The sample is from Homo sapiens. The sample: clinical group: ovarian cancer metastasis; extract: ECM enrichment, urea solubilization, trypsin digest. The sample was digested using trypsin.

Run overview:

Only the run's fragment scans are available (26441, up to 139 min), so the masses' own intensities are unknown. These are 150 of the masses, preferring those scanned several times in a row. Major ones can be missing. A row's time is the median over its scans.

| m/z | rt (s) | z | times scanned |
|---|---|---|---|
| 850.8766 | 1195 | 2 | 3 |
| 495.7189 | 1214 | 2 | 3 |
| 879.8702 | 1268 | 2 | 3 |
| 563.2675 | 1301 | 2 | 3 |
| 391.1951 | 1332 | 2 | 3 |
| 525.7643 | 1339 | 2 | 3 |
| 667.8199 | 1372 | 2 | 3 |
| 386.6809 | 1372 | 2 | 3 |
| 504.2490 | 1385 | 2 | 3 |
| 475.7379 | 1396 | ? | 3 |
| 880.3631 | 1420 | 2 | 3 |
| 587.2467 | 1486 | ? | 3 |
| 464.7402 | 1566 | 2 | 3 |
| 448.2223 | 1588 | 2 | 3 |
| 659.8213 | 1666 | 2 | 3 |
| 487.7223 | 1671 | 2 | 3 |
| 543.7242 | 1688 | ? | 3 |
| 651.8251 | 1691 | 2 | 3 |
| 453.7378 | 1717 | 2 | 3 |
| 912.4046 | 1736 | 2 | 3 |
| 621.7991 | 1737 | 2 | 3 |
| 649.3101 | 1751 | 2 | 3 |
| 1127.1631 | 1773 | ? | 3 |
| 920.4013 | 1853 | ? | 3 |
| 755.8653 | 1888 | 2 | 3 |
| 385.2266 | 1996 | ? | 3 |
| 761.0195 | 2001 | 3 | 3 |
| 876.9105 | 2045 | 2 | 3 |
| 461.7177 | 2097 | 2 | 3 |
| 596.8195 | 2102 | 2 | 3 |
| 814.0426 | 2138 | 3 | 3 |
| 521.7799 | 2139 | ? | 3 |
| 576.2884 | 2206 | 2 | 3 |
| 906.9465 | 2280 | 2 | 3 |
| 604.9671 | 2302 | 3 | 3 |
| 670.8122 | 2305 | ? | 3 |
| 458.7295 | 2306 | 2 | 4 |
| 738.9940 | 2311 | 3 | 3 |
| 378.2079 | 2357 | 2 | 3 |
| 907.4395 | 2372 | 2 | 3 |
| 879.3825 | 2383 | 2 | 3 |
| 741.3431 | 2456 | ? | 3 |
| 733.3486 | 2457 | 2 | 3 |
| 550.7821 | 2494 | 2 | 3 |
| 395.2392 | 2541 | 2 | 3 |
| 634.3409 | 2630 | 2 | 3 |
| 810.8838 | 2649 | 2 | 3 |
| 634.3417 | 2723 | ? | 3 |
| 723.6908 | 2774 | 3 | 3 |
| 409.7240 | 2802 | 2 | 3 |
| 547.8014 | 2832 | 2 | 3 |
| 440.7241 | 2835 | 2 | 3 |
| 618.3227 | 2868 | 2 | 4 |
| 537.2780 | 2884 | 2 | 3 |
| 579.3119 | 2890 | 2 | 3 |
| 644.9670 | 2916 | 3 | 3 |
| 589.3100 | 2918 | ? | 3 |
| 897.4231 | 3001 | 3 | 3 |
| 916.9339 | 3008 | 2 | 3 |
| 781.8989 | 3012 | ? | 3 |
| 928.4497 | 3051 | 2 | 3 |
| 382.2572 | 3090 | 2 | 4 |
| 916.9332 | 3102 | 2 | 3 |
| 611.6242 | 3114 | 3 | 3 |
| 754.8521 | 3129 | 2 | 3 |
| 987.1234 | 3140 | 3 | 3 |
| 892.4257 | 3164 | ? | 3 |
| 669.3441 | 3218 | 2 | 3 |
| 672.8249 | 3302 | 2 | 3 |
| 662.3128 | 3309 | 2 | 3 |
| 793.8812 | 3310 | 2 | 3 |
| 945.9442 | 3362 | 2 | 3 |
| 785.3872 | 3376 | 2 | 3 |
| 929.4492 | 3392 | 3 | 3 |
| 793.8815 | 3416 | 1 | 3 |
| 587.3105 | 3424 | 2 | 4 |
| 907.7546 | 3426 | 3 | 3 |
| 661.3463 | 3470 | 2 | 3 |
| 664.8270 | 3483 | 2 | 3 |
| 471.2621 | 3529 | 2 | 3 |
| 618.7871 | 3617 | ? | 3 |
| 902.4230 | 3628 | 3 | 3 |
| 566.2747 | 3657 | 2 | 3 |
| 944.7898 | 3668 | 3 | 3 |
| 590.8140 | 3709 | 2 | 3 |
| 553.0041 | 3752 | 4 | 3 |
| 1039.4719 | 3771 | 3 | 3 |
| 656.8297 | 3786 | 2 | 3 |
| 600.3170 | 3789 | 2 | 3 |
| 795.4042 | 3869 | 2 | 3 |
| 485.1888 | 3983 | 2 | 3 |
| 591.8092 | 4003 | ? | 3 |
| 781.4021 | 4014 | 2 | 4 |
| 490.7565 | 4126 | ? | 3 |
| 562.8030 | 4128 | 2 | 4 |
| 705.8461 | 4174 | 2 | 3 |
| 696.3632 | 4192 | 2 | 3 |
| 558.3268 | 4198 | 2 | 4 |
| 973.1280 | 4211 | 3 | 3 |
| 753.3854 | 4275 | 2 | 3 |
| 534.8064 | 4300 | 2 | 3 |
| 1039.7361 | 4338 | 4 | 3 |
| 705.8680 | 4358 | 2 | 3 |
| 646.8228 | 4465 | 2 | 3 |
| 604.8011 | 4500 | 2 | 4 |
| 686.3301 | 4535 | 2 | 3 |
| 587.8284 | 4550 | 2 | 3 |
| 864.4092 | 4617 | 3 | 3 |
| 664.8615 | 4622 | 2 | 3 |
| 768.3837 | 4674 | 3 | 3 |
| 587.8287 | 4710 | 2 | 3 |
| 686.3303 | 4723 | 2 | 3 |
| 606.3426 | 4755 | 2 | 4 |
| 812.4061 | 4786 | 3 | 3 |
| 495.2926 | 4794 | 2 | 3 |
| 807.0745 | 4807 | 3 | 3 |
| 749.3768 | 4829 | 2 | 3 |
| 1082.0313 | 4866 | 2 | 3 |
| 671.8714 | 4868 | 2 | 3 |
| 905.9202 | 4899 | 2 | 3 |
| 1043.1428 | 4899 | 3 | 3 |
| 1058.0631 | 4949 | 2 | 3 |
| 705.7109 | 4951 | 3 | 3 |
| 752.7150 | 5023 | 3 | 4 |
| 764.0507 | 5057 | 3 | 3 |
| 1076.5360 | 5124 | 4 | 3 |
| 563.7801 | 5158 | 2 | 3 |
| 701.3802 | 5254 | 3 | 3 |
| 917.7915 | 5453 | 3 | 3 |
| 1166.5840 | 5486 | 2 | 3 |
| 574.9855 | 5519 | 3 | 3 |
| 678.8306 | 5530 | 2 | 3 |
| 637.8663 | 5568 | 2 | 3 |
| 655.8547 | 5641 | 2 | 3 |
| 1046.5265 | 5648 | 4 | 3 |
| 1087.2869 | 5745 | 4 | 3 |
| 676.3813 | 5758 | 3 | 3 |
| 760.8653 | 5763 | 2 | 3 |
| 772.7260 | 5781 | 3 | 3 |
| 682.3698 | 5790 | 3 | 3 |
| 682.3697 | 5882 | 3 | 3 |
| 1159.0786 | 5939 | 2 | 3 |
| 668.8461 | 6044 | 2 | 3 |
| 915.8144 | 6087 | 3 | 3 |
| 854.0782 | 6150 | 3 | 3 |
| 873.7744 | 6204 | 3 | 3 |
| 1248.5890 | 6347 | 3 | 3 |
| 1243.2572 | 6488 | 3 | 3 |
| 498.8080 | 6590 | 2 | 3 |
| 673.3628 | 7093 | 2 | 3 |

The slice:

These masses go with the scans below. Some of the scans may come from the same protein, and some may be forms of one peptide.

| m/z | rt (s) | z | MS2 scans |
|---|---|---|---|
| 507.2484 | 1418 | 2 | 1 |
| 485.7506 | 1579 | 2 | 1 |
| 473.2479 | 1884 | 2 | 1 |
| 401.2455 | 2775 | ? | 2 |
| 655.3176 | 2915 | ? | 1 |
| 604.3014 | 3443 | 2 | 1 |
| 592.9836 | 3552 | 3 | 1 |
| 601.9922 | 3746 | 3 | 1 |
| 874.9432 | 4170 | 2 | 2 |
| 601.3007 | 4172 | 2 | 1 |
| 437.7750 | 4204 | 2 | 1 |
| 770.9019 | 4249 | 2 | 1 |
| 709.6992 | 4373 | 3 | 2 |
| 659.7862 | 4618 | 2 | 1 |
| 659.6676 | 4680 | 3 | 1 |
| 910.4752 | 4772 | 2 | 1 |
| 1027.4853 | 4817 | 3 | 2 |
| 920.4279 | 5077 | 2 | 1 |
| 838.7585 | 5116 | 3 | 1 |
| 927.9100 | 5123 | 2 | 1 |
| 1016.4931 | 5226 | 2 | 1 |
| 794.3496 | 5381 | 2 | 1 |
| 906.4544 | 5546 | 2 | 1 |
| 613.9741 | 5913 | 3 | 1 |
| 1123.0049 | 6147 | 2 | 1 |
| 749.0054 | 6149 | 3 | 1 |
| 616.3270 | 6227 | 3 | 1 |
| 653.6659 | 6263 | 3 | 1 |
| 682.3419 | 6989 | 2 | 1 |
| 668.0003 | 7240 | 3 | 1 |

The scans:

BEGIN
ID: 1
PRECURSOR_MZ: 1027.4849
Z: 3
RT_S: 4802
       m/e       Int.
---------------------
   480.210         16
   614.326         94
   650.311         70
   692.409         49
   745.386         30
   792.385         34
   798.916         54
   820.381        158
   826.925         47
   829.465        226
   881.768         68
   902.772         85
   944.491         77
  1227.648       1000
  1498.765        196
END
Candidate: GFP[+15.9949]GPP[+15.9949]GPDGLP[+15.9949]GSM[+15.9949]GPP[+15.9949]GTPSVDHGFLVTR [very low]; GFP[+15.9949]GP[+15.9949]P[+15.9949]GPDGLP[+15.9949]GSMGPP[+15.9949]GTPSVDHGFLVTR [very low]
The peaks do not settle the modification site.
From: Collagen alpha-1(IV) chain (COL4A1, P02462), if the peptide is right
What each peak is for the leading candidate: 480.210 (int. PP[+15.9949]GPD); 614.326 (y11 2+); 692.409 (y6); 826.925 (y16 2+); 829.465 (y7); 944.491 (y8); 1227.648 (y11); 1498.765 (y14)

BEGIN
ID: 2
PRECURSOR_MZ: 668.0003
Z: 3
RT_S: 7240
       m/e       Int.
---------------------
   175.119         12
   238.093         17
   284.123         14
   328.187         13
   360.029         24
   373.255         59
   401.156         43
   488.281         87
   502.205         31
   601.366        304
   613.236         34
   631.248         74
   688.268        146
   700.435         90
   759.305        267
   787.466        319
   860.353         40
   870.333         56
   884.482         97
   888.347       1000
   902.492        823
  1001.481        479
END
Candidate: [+43.0058]-GHYTEGAELVDSVLDVVR [fairly high]
From: Tubulin beta chain (TUBB, P07437) (or a close relative)
What each peak is: 175.119 (y1); 238.093 (b2); 328.187 (int. LVD); 373.255 (y3); 401.156 (b3); 488.281 (y4); 502.205 (b4); 601.366 (y5); 613.236 (b5-H2O); 631.248 (b5); 688.268 (b6); 700.435 (y6); 759.305 (b7); 787.466 (y7); 860.353 (a8); 870.333 (b8-H2O); 884.482 (y8-H2O); 888.347 (b8); 902.492 (y8)

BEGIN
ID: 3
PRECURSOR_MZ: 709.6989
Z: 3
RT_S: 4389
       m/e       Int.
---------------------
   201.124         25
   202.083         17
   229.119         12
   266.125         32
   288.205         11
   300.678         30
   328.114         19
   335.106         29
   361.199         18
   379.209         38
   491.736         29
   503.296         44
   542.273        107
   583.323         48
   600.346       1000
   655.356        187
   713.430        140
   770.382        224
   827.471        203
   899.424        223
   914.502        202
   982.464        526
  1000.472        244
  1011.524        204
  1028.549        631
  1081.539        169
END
Candidate: HQLYIDETVNSNIPTNLR [high]
From: Fibrinogen beta chain (FGB, P02675)
What each peak is: 201.124 (int. TV); 202.083 (int. NS); 229.119 (int. ID); 266.125 (b2); 288.205 (y2); 300.678 (y5 2+); 361.199 (b3-H2O); 379.209 (b3); 491.736 (b8-H2O 2+); 503.296 (y4); 542.273 (b4); 583.323 (y5-NH3); 600.346 (y5); 655.356 (b5); 713.430 (y6); 770.382 (b6); 827.471 (y7); 899.424 (b7); 914.502 (y8); 982.464 (b8-H2O); 1000.472 (b8); 1011.524 (y9-NH3); 1028.549 (y9); 1081.539 (b9-H2O)

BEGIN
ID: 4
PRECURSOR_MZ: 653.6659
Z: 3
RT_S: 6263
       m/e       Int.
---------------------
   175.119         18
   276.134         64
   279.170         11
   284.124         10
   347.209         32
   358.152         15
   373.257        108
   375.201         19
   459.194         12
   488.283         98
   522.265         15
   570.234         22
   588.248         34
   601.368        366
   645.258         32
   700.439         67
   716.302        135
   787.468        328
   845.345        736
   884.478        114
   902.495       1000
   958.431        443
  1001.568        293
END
Relative to scan 2, the neutral mass is about 43.00 Da lighter. The peaks in common include that scan's y1, y3, y4, y5, y6, y7 and y8. Shifted by that mass: scan 2's b3 to 358.152, b4 to 459.194, b5 to 588.248, b6 to 645.258, b7 to 716.302.
Candidate: GHYTEGAELVDSVLDVVR [high]
From: Tubulin beta chain (TUBB, P07437) (or a close relative)
What each peak is: 175.119 (y1); 358.152 (b3); 373.257 (y3); 459.194 (b4); 488.283 (y4); 570.234 (b5-H2O); 588.248 (b5); 601.368 (y5); 645.258 (b6); 700.439 (y6); 716.302 (b7); 787.468 (y7); 845.345 (b8); 884.478 (y8-H2O); 902.495 (y8); 958.431 (b9); 1001.568 (y9)

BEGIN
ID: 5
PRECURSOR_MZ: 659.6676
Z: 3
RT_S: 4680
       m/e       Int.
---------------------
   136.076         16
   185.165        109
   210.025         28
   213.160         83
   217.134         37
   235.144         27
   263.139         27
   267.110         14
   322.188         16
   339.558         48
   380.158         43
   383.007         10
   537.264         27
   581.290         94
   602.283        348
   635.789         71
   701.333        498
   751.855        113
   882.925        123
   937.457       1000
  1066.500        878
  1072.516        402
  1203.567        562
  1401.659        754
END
Candidate: LVVYTPTHEGGLEMQFR [high]
From: Tenascin (TNC, P24821)
What each peak is: 136.076 (imm. Y); 185.165 (a2); 213.160 (b2); 235.144 (int. VY-CO); 263.139 (int. VY); 267.110 (int. HE); 322.188 (y2); 581.290 (y4); 602.283 (y10 2+); 701.333 (y12 2+); 751.855 (y13 2+); 882.925 (y15 2+); 937.457 (y8); 1066.500 (y9); 1203.567 (y10); 1401.659 (y12)

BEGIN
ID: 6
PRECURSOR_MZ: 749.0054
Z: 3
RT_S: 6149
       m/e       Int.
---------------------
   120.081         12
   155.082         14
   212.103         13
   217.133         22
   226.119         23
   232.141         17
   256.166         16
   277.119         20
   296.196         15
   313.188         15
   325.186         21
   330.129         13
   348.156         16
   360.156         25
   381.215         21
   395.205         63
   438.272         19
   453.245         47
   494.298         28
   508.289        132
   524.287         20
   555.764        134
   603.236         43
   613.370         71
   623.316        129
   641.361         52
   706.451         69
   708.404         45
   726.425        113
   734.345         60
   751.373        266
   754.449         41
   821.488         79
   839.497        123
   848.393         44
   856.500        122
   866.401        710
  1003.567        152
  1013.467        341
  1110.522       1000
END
Candidate: ATAFELDTDGNPFDQDIYGR [fairly high]
From: Serpin H1 (SERPINH1, P50454)
What each peak is: 120.081 (imm. F); 155.082 (b2-H2O); 212.103 (int. NP); 226.119 (b3-H2O); 232.141 (y2); 277.119 (int. FE); 348.156 (int. AFE); 360.156 (int. PFD); 395.205 (y3); 508.289 (y4); 555.764 (y9 2+); 623.316 (y5); 734.345 (y6-NH3); 751.373 (y6); 848.393 (y7-H2O); 866.401 (y7); 1013.467 (y8); 1110.522 (y9)

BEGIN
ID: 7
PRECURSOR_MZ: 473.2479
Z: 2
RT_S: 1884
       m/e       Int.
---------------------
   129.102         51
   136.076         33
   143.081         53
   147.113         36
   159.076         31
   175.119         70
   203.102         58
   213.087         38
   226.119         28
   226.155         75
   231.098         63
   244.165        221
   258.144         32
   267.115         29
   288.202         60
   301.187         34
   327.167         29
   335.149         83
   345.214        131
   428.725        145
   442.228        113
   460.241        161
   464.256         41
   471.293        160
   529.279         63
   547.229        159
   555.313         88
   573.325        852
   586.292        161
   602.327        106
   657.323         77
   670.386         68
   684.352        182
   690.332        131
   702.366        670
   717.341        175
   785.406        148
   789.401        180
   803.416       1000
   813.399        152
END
Candidate: AATELDTPK [high]
From: Tenascin (TNC, P24821)
What each peak is: 129.102 (y1-H2O); 143.081 (b2); 147.113 (y1); 203.102 (int. TE-CO); 213.087 (int. TE-H2O); 226.119 (b3-H2O); 226.155 (y2-H2O); 231.098 (int. TE); 244.165 (y2); 345.214 (y3); 428.725 (y8-H2O 2+); 442.228 (y4-H2O); 460.241 (y4); 555.313 (y5-H2O); 573.325 (y5); 684.352 (y6-H2O); 702.366 (y6); 785.406 (y7-H2O); 803.416 (y7)

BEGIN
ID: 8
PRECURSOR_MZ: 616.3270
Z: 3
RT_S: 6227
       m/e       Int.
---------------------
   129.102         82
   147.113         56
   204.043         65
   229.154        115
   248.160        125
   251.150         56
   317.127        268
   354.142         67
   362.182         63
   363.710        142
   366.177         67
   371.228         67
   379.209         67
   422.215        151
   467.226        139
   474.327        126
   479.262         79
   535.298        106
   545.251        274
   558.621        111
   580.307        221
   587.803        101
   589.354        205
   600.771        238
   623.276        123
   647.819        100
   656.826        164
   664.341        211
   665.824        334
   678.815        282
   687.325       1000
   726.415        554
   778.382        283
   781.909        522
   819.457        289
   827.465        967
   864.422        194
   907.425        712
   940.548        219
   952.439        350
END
Candidate: [+43.0058]-LQHLENELTHDIITK [medium]
From: Alpha-1-antitrypsin (SERPINA1, P01009), if the peptide is right
What each peak is: 129.102 (a1); 147.113 (y1); 229.154 (y4-NH3 2+); 248.160 (y2); 251.150 (int. HL); 354.142 (int. THD); 363.710 (y6 2+); 366.177 (int. HDI); 379.209 (int. QHL); 422.215 (b3); 467.226 (int. LTHD); 474.327 (y4); 479.262 (int. HDII); 535.298 (b4); 589.354 (y5); 664.341 (b5); 678.815 (b11-NH3 2+); 687.325 (b11 2+); 726.415 (y6); 778.382 (b6); 781.909 (y13 2+); 827.465 (y7); 907.425 (b7); 940.548 (y8)

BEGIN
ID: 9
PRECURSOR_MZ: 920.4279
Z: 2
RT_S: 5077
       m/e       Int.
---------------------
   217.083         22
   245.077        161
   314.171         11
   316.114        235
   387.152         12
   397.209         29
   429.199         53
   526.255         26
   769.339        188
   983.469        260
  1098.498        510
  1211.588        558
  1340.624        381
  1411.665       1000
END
Candidate: DEAIAELDTLNEESYK [high]
From: 14-3-3 protein beta/alpha (YWHAB, P31946)
What each peak is: 217.083 (a2); 245.077 (b2); 314.171 (int. EAI); 316.114 (b3); 397.209 (y3); 429.199 (b4); 526.255 (y4); 769.339 (y6); 983.469 (y8); 1098.498 (y9); 1211.588 (y10); 1340.624 (y11); 1411.665 (y12)

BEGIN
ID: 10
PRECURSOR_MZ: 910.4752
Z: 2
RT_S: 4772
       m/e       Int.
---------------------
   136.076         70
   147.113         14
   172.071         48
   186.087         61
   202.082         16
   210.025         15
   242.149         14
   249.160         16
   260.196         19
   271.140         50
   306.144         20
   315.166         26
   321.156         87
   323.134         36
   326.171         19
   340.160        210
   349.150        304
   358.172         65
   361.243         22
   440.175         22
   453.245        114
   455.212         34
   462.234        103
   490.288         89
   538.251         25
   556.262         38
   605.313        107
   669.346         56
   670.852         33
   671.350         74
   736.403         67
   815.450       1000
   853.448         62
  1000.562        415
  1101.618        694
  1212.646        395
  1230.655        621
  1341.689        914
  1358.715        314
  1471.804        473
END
Candidate: [+43.0058]-AAYLQETGKPLDETLK [fairly high]
From: Annexin A1 (ANXA1, P04083)
What each peak is: 136.076 (imm. Y); 147.113 (y1); 186.087 (b2); 242.149 (int. LQ); 260.196 (y2); 321.156 (a3); 326.171 (int. PLD); 349.150 (b3); 361.243 (y3); 455.212 (int. PLDE); 462.234 (b4); 490.288 (y4); 556.262 (int. PLDET); 605.313 (y5); 669.346 (int. PLDETL); 670.852 (y12-H2O 2+); 671.350 (y12-NH3 2+); 736.403 (y13 2+); 815.450 (y7); 853.448 (y15 2+); 1000.562 (y9); 1101.618 (y10); 1212.646 (y11-H2O); 1230.655 (y11); 1341.689 (y12-NH3); 1358.715 (y12); 1471.804 (y13)

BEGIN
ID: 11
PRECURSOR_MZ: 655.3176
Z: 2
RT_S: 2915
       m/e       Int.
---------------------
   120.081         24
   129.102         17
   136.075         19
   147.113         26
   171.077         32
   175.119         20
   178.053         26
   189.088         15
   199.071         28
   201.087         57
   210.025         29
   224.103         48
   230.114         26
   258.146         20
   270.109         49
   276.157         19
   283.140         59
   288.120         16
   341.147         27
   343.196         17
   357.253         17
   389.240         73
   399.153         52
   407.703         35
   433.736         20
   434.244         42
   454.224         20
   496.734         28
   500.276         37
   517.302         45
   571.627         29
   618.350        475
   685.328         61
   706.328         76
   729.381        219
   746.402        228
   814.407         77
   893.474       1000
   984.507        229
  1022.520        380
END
Candidate: ESAEFQTQLEK [high]
From: Nucleoprotein TPR (TPR, P12270)
What each peak is: 120.081 (imm. F); 129.102 (y1-H2O); 147.113 (y1); 189.088 (a2); 199.071 (b2-H2O); 201.087 (int. AE); 230.114 (int. QT); 258.146 (y2-H2O); 270.109 (b3-H2O); 276.157 (y2); 288.120 (b3); 343.196 (int. TQL); 389.240 (y3); 399.153 (b4-H2O); 500.276 (y4-NH3); 517.302 (y4); 618.350 (y5); 729.381 (y6-NH3); 746.402 (y6); 893.474 (y7); 1022.520 (y8)

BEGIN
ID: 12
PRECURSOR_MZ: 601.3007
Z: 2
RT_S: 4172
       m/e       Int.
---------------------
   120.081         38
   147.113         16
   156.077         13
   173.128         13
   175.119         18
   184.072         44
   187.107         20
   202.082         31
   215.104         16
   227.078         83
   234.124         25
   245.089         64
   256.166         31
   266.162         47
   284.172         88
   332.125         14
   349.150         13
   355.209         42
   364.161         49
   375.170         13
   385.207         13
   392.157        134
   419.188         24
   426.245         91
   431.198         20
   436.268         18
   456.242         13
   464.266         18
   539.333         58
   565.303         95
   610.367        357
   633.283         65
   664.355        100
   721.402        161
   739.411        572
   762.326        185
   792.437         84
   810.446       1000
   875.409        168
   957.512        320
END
Candidate: [+43.0058]-SNFAEALAAHK [fairly high]
From: Protein disulfide-isomerase (P4HB, P07237)
What each peak is: 120.081 (imm. F); 147.113 (y1); 227.078 (b2-H2O); 245.089 (b2); 256.166 (int. ALA); 266.162 (y2-H2O); 284.172 (y2); 355.209 (y3); 364.161 (a3); 385.207 (int. AEAL); 392.157 (b3); 426.245 (y4); 539.333 (y5); 610.367 (y6); 721.402 (y7-H2O); 739.411 (y7); 792.437 (y8-H2O); 810.446 (y8); 957.512 (y9)

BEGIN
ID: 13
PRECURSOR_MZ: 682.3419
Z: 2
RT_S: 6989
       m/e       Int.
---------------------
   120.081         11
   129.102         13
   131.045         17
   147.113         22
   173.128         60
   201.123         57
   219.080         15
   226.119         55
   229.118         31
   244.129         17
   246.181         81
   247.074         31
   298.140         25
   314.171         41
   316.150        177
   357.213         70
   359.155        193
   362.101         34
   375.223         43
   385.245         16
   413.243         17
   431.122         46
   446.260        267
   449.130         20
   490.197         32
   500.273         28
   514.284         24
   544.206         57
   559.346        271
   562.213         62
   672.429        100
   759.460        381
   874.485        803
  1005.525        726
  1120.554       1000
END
Candidate: [+43.0058]-SLDMDSIIAEVK [fairly high]
From: Keratin, type II cytoskeletal 8 (KRT8, P05787) (or a close relative)
What each peak is: 129.102 (y1-H2O); 131.045 (b1); 147.113 (y1); 173.128 (int. SI-CO); 201.123 (int. SI); 219.080 (int. DM-CO); 226.119 (b2-H2O); 229.118 (int. LD); 244.129 (b2); 246.181 (y2); 247.074 (int. DM); 298.140 (int. DSI-H2O); 314.171 (int. IAE); 316.150 (int. DSI); 357.213 (y3-H2O); 359.155 (b3); 362.101 (int. DMD); 375.223 (y3); 385.245 (int. SIIA); 446.260 (y4); 449.130 (int. DMDS); 490.197 (b4); 559.346 (y5); 672.429 (y6); 759.460 (y7); 874.485 (y8); 1005.525 (y9); 1120.554 (y10)

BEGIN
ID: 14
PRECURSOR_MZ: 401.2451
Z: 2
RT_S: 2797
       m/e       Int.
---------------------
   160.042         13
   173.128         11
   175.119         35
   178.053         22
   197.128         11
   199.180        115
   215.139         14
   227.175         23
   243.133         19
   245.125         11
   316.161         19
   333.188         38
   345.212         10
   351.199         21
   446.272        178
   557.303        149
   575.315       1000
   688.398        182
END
Candidate: LIEIASR [low]; LLELASR [low]
Leucine and isoleucine cannot be told apart here.
From: Laminin subunit gamma-1 (LAMC1, P11047) (or a close relative)
What each peak is for the leading candidate: 175.119 (y1); 199.180 (a2); 215.139 (int. IE-CO); 227.175 (b2); 243.133 (int. IE); 245.125 (y2-NH3); 316.161 (y3-NH3); 333.188 (y3); 446.272 (y4); 557.303 (y5-H2O); 575.315 (y5); 688.398 (y6)

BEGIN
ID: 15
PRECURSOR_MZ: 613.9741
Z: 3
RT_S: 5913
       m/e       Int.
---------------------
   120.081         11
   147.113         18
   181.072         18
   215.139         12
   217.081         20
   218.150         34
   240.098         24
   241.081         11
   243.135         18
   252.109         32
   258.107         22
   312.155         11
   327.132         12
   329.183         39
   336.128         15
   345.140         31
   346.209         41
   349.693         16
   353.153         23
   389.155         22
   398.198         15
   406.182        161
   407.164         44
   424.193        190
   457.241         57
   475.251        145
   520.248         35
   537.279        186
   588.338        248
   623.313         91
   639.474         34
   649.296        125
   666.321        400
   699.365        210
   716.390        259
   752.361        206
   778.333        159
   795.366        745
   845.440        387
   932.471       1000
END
Candidate: [+43.0058]-HATALEELSEQLEQAK [fairly high]
From: Myosin-10 (MYH10, P35580)
What each peak is: 147.113 (y1); 181.072 (b1); 215.139 (int. LE-CO); 217.081 (int. SE); 218.150 (y2); 240.098 (int. EQ-H2O); 243.135 (int. LE); 252.109 (b2); 258.107 (int. EQ); 327.132 (int. SEQ-H2O); 329.183 (y3-NH3); 345.140 (int. SEQ); 346.209 (y3); 349.693 (y6-H2O 2+); 353.153 (b3); 406.182 (b4-H2O); 424.193 (b4); 457.241 (y4-H2O); 475.251 (y4); 537.279 (b5); 588.338 (y5); 666.321 (b6); 699.365 (y6-NH3); 716.390 (y6); 795.366 (b7); 845.440 (y7); 932.471 (y8)

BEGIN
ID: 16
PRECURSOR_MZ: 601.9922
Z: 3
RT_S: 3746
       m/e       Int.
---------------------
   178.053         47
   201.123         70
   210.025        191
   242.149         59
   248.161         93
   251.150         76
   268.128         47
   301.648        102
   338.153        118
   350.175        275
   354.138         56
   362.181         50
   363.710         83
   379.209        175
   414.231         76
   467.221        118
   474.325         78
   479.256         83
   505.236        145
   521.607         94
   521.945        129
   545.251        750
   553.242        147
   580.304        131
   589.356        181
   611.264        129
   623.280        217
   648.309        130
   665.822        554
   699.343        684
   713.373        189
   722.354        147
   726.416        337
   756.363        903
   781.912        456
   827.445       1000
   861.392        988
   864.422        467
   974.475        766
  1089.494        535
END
Candidate: LQHLENELTHDIITK [high]
From: Alpha-1-antitrypsin (SERPINA1, P01009)
What each peak is: 242.149 (b2); 248.161 (y2); 354.138 (int. THD); 362.181 (b3-NH3); 363.710 (y6 2+); 379.209 (b3); 414.231 (y7 2+); 467.221 (int. LTHD); 474.325 (y4); 521.607 (y13 3+); 521.945 (y13 3+ M+1); 589.356 (y5); 665.822 (b11 2+); 713.373 (y12 2+); 722.354 (b12 2+); 726.416 (y6); 781.912 (y13 2+); 864.422 (b7)

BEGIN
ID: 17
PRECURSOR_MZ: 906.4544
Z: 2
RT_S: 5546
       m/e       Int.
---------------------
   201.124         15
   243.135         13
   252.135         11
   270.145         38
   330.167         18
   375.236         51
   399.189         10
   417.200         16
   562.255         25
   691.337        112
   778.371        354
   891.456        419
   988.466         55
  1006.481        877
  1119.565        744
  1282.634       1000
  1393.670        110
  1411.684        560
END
Candidate: LSSLEYLDLSSNN[+0.9840]LSR [medium]; LSSLEYLDLSSN[+0.9840]NLSR [very low]
The peaks do not settle the modification site.
From: Podocan (PODN, Q7Z5L7)
What each peak is for the leading candidate: 201.124 (b2); 243.135 (int. LE); 270.145 (b3-H2O); 330.167 (int. SLE); 375.236 (y3); 417.200 (int. SSLE); 691.337 (y6); 778.371 (y7); 891.456 (y8); 988.466 (y9-H2O); 1006.481 (y9); 1119.565 (y10); 1282.634 (y11); 1393.670 (y12-H2O); 1411.684 (y12)

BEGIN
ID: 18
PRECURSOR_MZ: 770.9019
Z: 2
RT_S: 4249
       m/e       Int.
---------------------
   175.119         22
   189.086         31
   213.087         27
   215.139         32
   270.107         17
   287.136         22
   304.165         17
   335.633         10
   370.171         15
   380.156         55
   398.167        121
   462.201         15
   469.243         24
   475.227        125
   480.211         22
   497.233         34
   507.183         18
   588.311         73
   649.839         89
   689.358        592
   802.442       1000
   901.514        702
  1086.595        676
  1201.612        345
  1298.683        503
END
Candidate: ELPDGQVITIGNER [high]
From: Actin, cytoplasmic 2 (ACTG1, P63261) (or a close relative)
What each peak is: 175.119 (y1); 213.087 (int. PD); 215.139 (a2); 270.107 (int. PDG); 287.136 (y2-NH3); 304.165 (y2); 398.167 (int. PDGQ); 475.227 (y4); 497.233 (int. PDGQV); 588.311 (y5); 649.839 (y12 2+); 689.358 (y6); 802.442 (y7); 901.514 (y8); 1086.595 (y10); 1201.612 (y11); 1298.683 (y12)

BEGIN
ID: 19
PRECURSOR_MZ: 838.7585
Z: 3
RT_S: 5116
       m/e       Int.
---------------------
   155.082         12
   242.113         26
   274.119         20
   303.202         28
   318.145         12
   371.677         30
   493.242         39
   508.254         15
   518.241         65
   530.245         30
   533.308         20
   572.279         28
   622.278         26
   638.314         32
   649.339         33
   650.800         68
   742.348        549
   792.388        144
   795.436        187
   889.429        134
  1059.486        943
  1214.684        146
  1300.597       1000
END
Candidate: IVPLP[+15.9949]GPPGAEGLPGSP[+15.9949]GFP[+15.9949]GPQGDR [very low]; IVPLPGPP[+15.9949]GAEGLPGSP[+15.9949]GFP[+15.9949]GPQGDR [very low]
The peaks do not settle the modification site.
From: Collagen alpha-1(IV) chain (COL4A1, P02462), if the peptide is right
What each peak is for the leading candidate: 155.082 (int. GP); 242.113 (int. PGS); 318.145 (int. P[+15.9949]GF); 371.677 (y7 2+); 493.242 (int. P[+15.9949]GPPGA); 530.245 (y10 2+); 572.279 (y5); 650.800 (y13 2+); 742.348 (y7); 889.429 (y8); 1059.486 (y10); 1214.684 (b13); 1300.597 (y13)

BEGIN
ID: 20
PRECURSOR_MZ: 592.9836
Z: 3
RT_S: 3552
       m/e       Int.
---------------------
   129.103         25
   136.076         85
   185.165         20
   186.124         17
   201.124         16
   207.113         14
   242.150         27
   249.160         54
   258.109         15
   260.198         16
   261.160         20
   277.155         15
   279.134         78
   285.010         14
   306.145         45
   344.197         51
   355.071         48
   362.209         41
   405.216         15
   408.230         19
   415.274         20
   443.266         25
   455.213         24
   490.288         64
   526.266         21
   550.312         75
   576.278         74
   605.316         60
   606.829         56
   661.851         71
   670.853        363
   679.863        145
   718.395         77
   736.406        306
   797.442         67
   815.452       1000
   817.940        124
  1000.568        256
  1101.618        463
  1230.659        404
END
Compared with scan 10, the neutral mass is about 43.01 Da lighter. Recurring here: scan 10's y2, y4, y5, y7, y9, y10, y11 and y13 2+. Shifted by that mass: scan 10's b3 to 306.145.
Candidate: AAYLQETGKPLDETLK [high]
From: Annexin A1 (ANXA1, P04083)
What each peak is: 129.103 (y1-H2O); 136.076 (imm. Y); 186.124 (int. GK); 242.150 (int. LQ); 249.160 (int. YL-CO); 258.109 (int. QE); 260.198 (y2); 277.155 (int. YL); 306.145 (b3); 405.216 (int. YLQ); 408.230 (y7 2+); 455.213 (int. PLDE); 490.288 (y4); 605.316 (y5); 606.829 (y11-H2O 2+); 670.853 (y12-H2O 2+); 679.863 (y12 2+); 718.395 (y6); 736.406 (y13 2+); 797.442 (y7-H2O); 815.452 (y7); 817.940 (y14 2+); 1000.568 (y9); 1101.618 (y10); 1230.659 (y11)

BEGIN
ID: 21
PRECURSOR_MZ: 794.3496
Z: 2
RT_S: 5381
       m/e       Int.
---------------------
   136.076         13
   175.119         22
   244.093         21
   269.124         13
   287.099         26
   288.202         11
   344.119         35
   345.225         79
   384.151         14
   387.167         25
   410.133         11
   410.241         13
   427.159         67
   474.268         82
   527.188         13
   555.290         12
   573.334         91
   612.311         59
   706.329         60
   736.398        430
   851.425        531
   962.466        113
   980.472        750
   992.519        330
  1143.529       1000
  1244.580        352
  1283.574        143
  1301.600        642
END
Candidate: [+43.0058]-DQGTYEDYVEGLR [fairly high]
From: Myosin light polypeptide 6 (MYL6, P60660)
What each peak is: 136.076 (imm. Y); 175.119 (y1); 287.099 (b2); 288.202 (y2); 344.119 (b3); 345.225 (y3); 427.159 (b4-H2O); 474.268 (y4); 573.334 (y5); 706.329 (y12-H2O 2+); 736.398 (y6); 851.425 (y7); 962.466 (y8-H2O); 980.472 (y8); 1143.529 (y9); 1244.580 (y10); 1283.574 (y11-H2O); 1301.600 (y11)

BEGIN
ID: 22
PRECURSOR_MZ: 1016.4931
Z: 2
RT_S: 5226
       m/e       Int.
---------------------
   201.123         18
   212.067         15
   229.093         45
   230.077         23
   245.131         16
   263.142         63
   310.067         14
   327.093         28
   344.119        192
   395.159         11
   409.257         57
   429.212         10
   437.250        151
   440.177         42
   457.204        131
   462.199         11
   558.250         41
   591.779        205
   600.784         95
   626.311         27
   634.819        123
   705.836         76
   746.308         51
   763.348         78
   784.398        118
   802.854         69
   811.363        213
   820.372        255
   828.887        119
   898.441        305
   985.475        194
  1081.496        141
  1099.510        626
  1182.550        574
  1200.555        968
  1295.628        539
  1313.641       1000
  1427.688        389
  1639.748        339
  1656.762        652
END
Candidate: SIVHPSYNSNTLNNDIML [high]
From: Serine protease 1 (PRSS1, P00760, Bos taurus), a common contaminant
What each peak is: 201.123 (b2); 229.093 (int. NN); 230.077 (int. ND); 245.131 (y2-H2O); 263.142 (y2); 344.119 (int. NND); 409.257 (a4); 437.250 (b4); 457.204 (int. LNND); 462.199 (int. PSYN); 591.779 (b11-H2O 2+); 600.784 (b11 2+); 705.836 (b13-NH3 2+); 784.398 (b7); 820.372 (b15-NH3 2+); 828.887 (b15 2+); 898.441 (b8); 985.475 (b9); 1081.496 (b10-H2O); 1099.510 (b10); 1182.550 (b11-H2O); 1200.555 (b11); 1295.628 (b12-H2O); 1313.641 (b12); 1427.688 (b13); 1639.748 (b15-NH3); 1656.762 (b15)

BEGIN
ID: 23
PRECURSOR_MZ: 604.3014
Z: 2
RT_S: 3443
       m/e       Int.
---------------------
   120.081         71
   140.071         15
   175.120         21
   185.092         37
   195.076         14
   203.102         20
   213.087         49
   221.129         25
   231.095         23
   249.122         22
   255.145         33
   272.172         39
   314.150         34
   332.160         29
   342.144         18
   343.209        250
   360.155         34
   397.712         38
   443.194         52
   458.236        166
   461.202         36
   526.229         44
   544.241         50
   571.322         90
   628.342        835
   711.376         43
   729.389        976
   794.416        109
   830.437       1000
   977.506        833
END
Candidate: ETFTTGLDAPR [high]
From: Tenascin (TNC, P24821)
What each peak is: 120.081 (imm. F); 175.120 (y1); 203.102 (a2); 213.087 (b2-H2O); 221.129 (int. TF-CO); 231.095 (b2); 249.122 (int. TF); 255.145 (y2-NH3); 272.172 (y2); 343.209 (y3); 360.155 (b3-H2O); 458.236 (y4); 461.202 (b4-H2O); 571.322 (y5); 628.342 (y6); 711.376 (y7-H2O); 729.389 (y7); 830.437 (y8); 977.506 (y9)

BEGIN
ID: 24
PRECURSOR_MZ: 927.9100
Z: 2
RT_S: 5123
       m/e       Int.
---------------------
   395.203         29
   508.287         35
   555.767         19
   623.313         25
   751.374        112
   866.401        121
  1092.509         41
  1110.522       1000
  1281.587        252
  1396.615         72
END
Relative to scan 6, the neutral mass is about 390.19 Da lighter. Recurring here: scan 6's y3, y4, y5, y6, y7, y9 and y9 2+.
Candidate: ELDTDGNPFDQDIYGR [high]
From: Serpin H1 (SERPINH1, P50454)
What each peak is: 395.203 (y3); 508.287 (y4); 555.767 (y9 2+); 623.313 (y5); 751.374 (y6); 866.401 (y7); 1092.509 (y9-H2O); 1110.522 (y9); 1281.587 (y11); 1396.615 (y12)

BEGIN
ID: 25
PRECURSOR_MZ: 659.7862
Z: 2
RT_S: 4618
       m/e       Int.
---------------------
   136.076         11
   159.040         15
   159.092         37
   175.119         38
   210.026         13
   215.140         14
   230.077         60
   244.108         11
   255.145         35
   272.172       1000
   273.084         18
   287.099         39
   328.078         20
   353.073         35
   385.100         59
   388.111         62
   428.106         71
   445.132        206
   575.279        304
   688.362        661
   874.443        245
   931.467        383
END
Candidate: [+43.0058]-DNDGWLTSDPR [fairly high]
From: Fibrinogen beta chain (FGB, P02675)
What each peak is: 159.040 (b1); 159.092 (imm. W); 175.119 (y1); 215.140 (int. LT); 230.077 (int. ND); 244.108 (int. GW); 255.145 (y2-NH3); 272.172 (y2); 273.084 (b2); 287.099 (int. NDG); 388.111 (b3); 428.106 (b4-NH3); 445.132 (b4); 575.279 (y5); 688.362 (y6); 874.443 (y7); 931.467 (y8)

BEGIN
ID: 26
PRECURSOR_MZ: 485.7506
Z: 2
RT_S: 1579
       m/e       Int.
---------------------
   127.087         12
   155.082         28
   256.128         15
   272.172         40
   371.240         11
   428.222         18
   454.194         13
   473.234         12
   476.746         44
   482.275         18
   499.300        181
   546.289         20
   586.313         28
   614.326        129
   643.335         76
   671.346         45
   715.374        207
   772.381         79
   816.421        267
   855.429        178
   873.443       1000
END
Candidate: PGTTDQVPR [high]
From: Isoform LCRMP-4 of Dihydropyrimidinase-related protein 3 (DPYSL3, Q14195-2)
What each peak is: 127.087 (a2); 155.082 (b2); 256.128 (b3); 272.172 (y2); 371.240 (y3); 428.222 (y8-H2O 2+); 454.194 (b5-H2O); 476.746 (precursor-H2O 2+); 482.275 (y4-NH3); 499.300 (y4); 614.326 (y5); 715.374 (y6); 816.421 (y7); 855.429 (y8-H2O); 873.443 (y8)

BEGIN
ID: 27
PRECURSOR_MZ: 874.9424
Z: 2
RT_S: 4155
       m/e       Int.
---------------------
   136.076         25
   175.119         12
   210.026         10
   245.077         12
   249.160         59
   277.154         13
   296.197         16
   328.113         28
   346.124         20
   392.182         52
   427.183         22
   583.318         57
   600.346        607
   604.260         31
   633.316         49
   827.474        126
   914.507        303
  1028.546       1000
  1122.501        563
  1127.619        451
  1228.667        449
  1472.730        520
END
Against scan 3, the neutral mass is about 378.20 Da lighter. Shared peaks include that scan's y5, y7, y8 and y9. Moved by the same mass: that scan's b5 to 277.154 (b2 here), b6 to 392.182 (b3 here).
Candidate: YIDETVNSNIPTNLR [high]
From: Fibrinogen beta chain (FGB, P02675)
What each peak is: 136.076 (imm. Y); 175.119 (y1); 245.077 (int. DE); 249.160 (a2); 277.154 (b2); 328.113 (int. DET-H2O); 346.124 (int. DET); 392.182 (b3); 583.318 (y5-NH3); 600.346 (y5); 604.260 (b5-H2O); 827.474 (y7); 914.507 (y8); 1028.546 (y9); 1127.619 (y10); 1228.667 (y11); 1472.730 (y13)

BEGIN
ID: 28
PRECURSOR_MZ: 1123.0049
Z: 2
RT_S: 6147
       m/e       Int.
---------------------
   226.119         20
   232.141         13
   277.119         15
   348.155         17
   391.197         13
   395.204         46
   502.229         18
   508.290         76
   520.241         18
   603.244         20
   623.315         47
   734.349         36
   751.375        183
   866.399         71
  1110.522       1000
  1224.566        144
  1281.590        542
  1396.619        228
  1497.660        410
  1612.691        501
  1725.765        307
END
The same neutral mass as scan 6, at another charge and at about the same time. The peaks in common include that scan's y2, y3, y4, y5, y6, y7 and y9.
Candidate: ATAFELDTDGNPFDQDIYGR [high]
From: Serpin H1 (SERPINH1, P50454)
What each peak is: 226.119 (b3-H2O); 232.141 (y2); 277.119 (int. FE); 348.155 (int. AFE); 391.197 (b4); 395.204 (y3); 502.229 (b5-H2O); 508.290 (y4); 520.241 (b5); 603.244 (int. PFDQD); 623.315 (y5); 734.349 (y6-NH3); 751.375 (y6); 866.399 (y7); 1110.522 (y9); 1224.566 (y10); 1281.590 (y11); 1396.619 (y12); 1497.660 (y13); 1612.691 (y14); 1725.765 (y15)

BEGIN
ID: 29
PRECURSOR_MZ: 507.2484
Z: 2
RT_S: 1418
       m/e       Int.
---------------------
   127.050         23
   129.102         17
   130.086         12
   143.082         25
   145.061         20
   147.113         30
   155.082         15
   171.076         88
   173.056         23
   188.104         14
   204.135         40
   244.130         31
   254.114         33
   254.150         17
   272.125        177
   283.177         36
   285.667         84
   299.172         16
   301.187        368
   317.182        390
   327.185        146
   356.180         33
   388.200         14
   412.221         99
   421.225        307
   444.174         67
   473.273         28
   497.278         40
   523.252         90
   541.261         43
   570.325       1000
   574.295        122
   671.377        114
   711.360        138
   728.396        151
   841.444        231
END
Candidate: GDP[+15.9949]GTPGVP[+15.9949]GK [medium]
From: Collagen alpha-1(IV) chain (COL4A1, P02462), if the peptide is right
What each peak is: 129.102 (y1-H2O); 130.086 (y1-NH3); 143.082 (int. P[+15.9949]G-CO); 145.061 (a2); 147.113 (y1); 155.082 (int. PG); 171.076 (int. P[+15.9949]G); 173.056 (b2); 204.135 (y2); 254.114 (int. P[+15.9949]GT-H2O); 254.150 (int. PGV); 272.125 (int. P[+15.9949]GT); 285.667 (y6 2+); 299.172 (y3-H2O); 317.182 (y3); 327.185 (y7-H2O 2+); 412.221 (y9-H2O 2+); 421.225 (y9 2+); 444.174 (b5); 473.273 (y5); 570.325 (y6); 671.377 (y7); 728.396 (y8); 841.444 (y9)

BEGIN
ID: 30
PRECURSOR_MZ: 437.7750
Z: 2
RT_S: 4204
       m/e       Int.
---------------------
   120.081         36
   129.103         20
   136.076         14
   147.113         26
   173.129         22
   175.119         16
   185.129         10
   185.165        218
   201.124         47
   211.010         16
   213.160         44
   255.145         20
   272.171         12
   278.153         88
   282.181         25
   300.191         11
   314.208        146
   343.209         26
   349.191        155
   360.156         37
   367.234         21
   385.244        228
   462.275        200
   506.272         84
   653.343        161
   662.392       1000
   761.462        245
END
Candidate: LVSIIAMK [high]
From: Tenascin (TNC, P24821)
What each peak is: 129.103 (y1-H2O); 147.113 (y1); 173.129 (int. SI-CO); 185.129 (int. IA); 185.165 (a2); 201.124 (int. SI); 213.160 (b2); 278.153 (y2); 282.181 (b3-H2O); 300.191 (b3); 314.208 (int. SII); 349.191 (y3); 385.244 (int. SIIA); 462.275 (y4); 662.392 (y6); 761.462 (y7)

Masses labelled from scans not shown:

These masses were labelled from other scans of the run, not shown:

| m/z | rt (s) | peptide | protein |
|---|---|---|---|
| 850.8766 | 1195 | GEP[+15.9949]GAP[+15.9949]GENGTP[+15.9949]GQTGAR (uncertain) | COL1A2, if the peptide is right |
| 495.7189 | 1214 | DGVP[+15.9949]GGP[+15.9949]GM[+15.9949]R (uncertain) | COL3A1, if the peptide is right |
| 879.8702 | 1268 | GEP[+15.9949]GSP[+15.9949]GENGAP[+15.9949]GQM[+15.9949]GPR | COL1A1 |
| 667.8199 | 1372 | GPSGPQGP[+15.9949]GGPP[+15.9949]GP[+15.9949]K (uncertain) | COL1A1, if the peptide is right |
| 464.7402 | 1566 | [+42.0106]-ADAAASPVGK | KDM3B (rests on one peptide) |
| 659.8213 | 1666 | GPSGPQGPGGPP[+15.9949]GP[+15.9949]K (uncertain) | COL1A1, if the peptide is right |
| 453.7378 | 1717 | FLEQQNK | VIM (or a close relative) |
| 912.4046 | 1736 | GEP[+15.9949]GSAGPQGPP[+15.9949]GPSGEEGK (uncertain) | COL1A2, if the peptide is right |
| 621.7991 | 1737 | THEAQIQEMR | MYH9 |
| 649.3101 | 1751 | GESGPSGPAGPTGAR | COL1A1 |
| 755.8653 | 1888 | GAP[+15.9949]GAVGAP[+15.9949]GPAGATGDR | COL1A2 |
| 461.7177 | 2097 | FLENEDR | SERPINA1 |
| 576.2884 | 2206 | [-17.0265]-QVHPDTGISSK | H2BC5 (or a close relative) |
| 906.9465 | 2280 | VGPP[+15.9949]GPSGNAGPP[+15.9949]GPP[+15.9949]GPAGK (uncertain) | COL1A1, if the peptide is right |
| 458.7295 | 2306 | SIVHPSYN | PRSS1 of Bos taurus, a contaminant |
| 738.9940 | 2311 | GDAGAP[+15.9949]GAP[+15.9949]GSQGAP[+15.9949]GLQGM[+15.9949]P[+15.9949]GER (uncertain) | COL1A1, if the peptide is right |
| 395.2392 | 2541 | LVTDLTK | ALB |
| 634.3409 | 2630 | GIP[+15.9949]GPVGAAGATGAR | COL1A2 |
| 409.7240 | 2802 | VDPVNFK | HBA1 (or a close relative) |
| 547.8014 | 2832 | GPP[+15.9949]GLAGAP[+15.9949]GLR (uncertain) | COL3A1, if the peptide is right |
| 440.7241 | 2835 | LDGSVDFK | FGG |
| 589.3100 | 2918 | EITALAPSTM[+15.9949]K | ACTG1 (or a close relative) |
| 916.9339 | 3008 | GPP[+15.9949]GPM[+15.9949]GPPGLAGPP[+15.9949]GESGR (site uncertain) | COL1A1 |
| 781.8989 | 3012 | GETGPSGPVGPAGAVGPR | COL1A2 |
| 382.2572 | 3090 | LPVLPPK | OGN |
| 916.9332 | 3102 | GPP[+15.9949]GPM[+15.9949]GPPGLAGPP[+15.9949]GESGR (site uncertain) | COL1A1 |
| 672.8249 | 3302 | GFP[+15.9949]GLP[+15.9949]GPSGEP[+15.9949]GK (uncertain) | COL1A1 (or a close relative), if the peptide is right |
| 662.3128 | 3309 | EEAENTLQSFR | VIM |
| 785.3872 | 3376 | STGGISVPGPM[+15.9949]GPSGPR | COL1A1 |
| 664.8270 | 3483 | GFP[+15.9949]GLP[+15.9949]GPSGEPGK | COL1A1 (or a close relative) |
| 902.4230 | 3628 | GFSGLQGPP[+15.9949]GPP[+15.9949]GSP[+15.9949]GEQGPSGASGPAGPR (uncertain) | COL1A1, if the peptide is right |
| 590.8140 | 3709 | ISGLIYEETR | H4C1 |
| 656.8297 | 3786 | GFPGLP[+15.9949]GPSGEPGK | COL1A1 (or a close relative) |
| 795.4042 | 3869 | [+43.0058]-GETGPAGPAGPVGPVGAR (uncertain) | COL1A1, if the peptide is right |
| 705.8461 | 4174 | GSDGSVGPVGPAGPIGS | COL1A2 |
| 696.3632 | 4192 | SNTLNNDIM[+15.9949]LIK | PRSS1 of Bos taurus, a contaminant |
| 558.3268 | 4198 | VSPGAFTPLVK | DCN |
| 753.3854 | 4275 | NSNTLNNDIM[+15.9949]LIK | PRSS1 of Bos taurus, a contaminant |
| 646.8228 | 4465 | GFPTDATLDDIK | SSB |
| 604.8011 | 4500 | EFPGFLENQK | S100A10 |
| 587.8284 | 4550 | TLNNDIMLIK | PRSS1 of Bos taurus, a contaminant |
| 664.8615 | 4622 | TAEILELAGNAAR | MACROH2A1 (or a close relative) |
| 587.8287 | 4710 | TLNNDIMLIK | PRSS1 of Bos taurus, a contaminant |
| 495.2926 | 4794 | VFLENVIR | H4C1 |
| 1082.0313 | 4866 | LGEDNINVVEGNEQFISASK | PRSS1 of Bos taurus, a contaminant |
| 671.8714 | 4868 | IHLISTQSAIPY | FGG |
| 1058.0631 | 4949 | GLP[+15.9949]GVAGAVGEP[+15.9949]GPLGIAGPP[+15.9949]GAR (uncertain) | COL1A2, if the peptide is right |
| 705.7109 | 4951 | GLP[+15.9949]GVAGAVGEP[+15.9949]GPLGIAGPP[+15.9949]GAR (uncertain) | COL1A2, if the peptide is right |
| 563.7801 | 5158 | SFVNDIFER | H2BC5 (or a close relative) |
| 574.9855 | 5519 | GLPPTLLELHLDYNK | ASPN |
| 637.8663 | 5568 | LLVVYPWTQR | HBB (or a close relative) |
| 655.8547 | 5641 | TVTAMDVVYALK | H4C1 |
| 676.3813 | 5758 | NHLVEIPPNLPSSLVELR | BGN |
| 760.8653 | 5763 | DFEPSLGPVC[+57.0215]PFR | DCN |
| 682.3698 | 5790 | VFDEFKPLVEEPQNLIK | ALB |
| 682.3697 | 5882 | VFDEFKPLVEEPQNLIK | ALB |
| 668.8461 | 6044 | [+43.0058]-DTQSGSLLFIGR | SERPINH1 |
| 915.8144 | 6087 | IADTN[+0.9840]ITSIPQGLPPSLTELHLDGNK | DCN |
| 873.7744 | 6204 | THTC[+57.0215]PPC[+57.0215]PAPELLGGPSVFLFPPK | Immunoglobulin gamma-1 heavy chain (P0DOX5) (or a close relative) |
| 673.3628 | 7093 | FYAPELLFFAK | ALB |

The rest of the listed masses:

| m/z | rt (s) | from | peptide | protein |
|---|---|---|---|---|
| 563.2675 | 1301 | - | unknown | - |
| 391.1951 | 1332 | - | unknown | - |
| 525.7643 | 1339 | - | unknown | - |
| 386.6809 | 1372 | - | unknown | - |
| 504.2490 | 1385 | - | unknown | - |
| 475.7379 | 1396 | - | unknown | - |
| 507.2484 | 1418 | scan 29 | GDP[+15.9949]GTPGVP[+15.9949]GK (uncertain) | COL4A1, if the peptide is right |
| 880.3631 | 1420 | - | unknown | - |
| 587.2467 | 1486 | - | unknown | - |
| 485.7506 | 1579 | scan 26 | PGTTDQVPR | DPYSL3 |
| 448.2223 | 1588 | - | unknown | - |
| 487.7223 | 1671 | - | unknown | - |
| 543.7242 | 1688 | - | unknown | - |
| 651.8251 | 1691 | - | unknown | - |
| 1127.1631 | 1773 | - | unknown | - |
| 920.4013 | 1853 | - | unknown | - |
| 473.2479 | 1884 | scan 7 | AATELDTPK | TNC |
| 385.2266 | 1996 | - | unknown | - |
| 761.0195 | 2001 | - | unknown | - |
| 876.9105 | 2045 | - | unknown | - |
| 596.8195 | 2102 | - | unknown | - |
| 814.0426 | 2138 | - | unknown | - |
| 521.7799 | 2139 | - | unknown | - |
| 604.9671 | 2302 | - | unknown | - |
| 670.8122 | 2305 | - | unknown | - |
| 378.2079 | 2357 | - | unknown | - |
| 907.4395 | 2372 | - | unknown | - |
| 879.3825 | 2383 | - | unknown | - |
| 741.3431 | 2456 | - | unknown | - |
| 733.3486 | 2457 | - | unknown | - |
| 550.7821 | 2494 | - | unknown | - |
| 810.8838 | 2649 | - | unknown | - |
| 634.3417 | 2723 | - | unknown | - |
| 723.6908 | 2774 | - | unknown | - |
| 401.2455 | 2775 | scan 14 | LIEIASR (I or L uncertain) | LAMC1 (or a close relative) |
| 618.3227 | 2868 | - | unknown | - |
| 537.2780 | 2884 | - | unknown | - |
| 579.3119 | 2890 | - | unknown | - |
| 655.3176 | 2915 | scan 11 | ESAEFQTQLEK | TPR |
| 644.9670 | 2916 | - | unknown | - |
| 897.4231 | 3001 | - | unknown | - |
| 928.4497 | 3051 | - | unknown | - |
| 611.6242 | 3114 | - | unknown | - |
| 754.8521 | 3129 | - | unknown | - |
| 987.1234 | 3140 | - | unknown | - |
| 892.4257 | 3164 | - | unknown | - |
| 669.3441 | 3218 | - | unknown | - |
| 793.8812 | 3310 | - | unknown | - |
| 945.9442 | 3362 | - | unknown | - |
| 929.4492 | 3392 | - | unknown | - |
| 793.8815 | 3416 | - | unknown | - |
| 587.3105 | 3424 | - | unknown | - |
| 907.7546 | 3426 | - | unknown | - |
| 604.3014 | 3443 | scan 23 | ETFTTGLDAPR | TNC |
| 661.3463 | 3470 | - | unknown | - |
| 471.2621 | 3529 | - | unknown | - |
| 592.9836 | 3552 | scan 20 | AAYLQETGKPLDETLK | ANXA1 |
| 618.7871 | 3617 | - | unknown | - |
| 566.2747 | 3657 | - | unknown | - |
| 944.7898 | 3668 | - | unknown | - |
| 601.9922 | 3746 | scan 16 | LQHLENELTHDIITK | SERPINA1 |
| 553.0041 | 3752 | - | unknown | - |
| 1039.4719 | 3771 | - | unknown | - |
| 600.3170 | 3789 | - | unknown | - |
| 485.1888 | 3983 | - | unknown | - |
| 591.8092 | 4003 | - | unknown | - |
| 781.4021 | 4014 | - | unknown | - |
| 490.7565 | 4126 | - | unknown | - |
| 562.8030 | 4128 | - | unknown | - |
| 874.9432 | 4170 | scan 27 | YIDETVNSNIPTNLR | FGB |
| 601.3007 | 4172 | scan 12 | [+43.0058]-SNFAEALAAHK | P4HB |
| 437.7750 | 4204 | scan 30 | LVSIIAMK | TNC |
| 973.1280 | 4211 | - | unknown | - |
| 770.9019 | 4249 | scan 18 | ELPDGQVITIGNER | ACTG1 (or a close relative) |
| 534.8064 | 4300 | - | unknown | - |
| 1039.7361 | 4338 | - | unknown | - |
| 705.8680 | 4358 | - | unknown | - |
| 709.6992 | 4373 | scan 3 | HQLYIDETVNSNIPTNLR | FGB |
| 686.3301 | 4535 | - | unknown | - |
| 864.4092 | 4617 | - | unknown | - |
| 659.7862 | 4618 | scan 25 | [+43.0058]-DNDGWLTSDPR | FGB |
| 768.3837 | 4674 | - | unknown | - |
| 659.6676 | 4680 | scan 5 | LVVYTPTHEGGLEMQFR | TNC |
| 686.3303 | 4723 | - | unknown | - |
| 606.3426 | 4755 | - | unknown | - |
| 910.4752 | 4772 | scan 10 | [+43.0058]-AAYLQETGKPLDETLK | ANXA1 |
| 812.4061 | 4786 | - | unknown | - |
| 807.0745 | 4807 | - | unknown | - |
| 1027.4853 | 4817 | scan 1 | GFP[+15.9949]GPP[+15.9949]GPDGLP[+15.9949]GSM[+15.9949]GPP[+15.9949]GTPSVDHGFLVTR (only a guess) | COL4A1, if the peptide is right |
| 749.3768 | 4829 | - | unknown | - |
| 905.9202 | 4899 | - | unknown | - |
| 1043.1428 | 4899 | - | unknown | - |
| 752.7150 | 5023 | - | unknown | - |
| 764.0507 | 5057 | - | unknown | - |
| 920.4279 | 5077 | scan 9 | DEAIAELDTLNEESYK | YWHAB |
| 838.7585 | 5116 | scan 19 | IVPLP[+15.9949]GPPGAEGLPGSP[+15.9949]GFP[+15.9949]GPQGDR (only a guess) | COL4A1, if the peptide is right |
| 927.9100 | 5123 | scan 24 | ELDTDGNPFDQDIYGR | SERPINH1 |
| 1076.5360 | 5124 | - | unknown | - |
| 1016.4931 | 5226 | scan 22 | SIVHPSYNSNTLNNDIML | PRSS1 of Bos taurus, a contaminant |
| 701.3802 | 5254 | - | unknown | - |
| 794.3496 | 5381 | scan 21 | [+43.0058]-DQGTYEDYVEGLR | MYL6 |
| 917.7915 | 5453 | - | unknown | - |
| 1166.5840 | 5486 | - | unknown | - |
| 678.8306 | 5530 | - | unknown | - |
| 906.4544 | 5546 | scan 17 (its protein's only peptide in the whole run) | LSSLEYLDLSSNN[+0.9840]LSR (site uncertain) | PODN (rests on one peptide) |
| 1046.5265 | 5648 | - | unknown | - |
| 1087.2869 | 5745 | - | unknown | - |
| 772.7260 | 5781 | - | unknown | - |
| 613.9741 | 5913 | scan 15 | [+43.0058]-HATALEELSEQLEQAK | MYH10 |
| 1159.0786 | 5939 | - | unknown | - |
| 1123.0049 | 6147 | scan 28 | ATAFELDTDGNPFDQDIYGR | SERPINH1 |
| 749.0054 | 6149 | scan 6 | ATAFELDTDGNPFDQDIYGR | SERPINH1 |
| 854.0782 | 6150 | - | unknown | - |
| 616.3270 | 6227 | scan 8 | [+43.0058]-LQHLENELTHDIITK (uncertain) | SERPINA1, if the peptide is right |
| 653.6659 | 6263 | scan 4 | GHYTEGAELVDSVLDVVR | TUBB (or a close relative) |
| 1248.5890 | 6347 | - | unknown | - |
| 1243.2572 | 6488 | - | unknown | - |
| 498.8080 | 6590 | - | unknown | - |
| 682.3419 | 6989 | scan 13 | [+43.0058]-SLDMDSIIAEVK | KRT8 (or a close relative) |
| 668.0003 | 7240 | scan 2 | [+43.0058]-GHYTEGAELVDSVLDVVR | TUBB (or a close relative) |

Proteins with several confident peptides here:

- Scans 3, 25 and 27: 3 peptides of Fibrinogen beta chain (FGB, P02675). These scans cover residues 179-196 and 411-421 of its 491 residues.
- Scans 5, 7, 23 and 30: 4 peptides of Tenascin (TNC, P24821). These scans cover residues 653-669, 887-897, 981-989 and 1776-1783 of its 2201 residues.
- Scans 6, 24 and 28: 2 peptides of Serpin H1 (SERPINH1, P50454). These scans cover residues 354-373 of its 418 residues.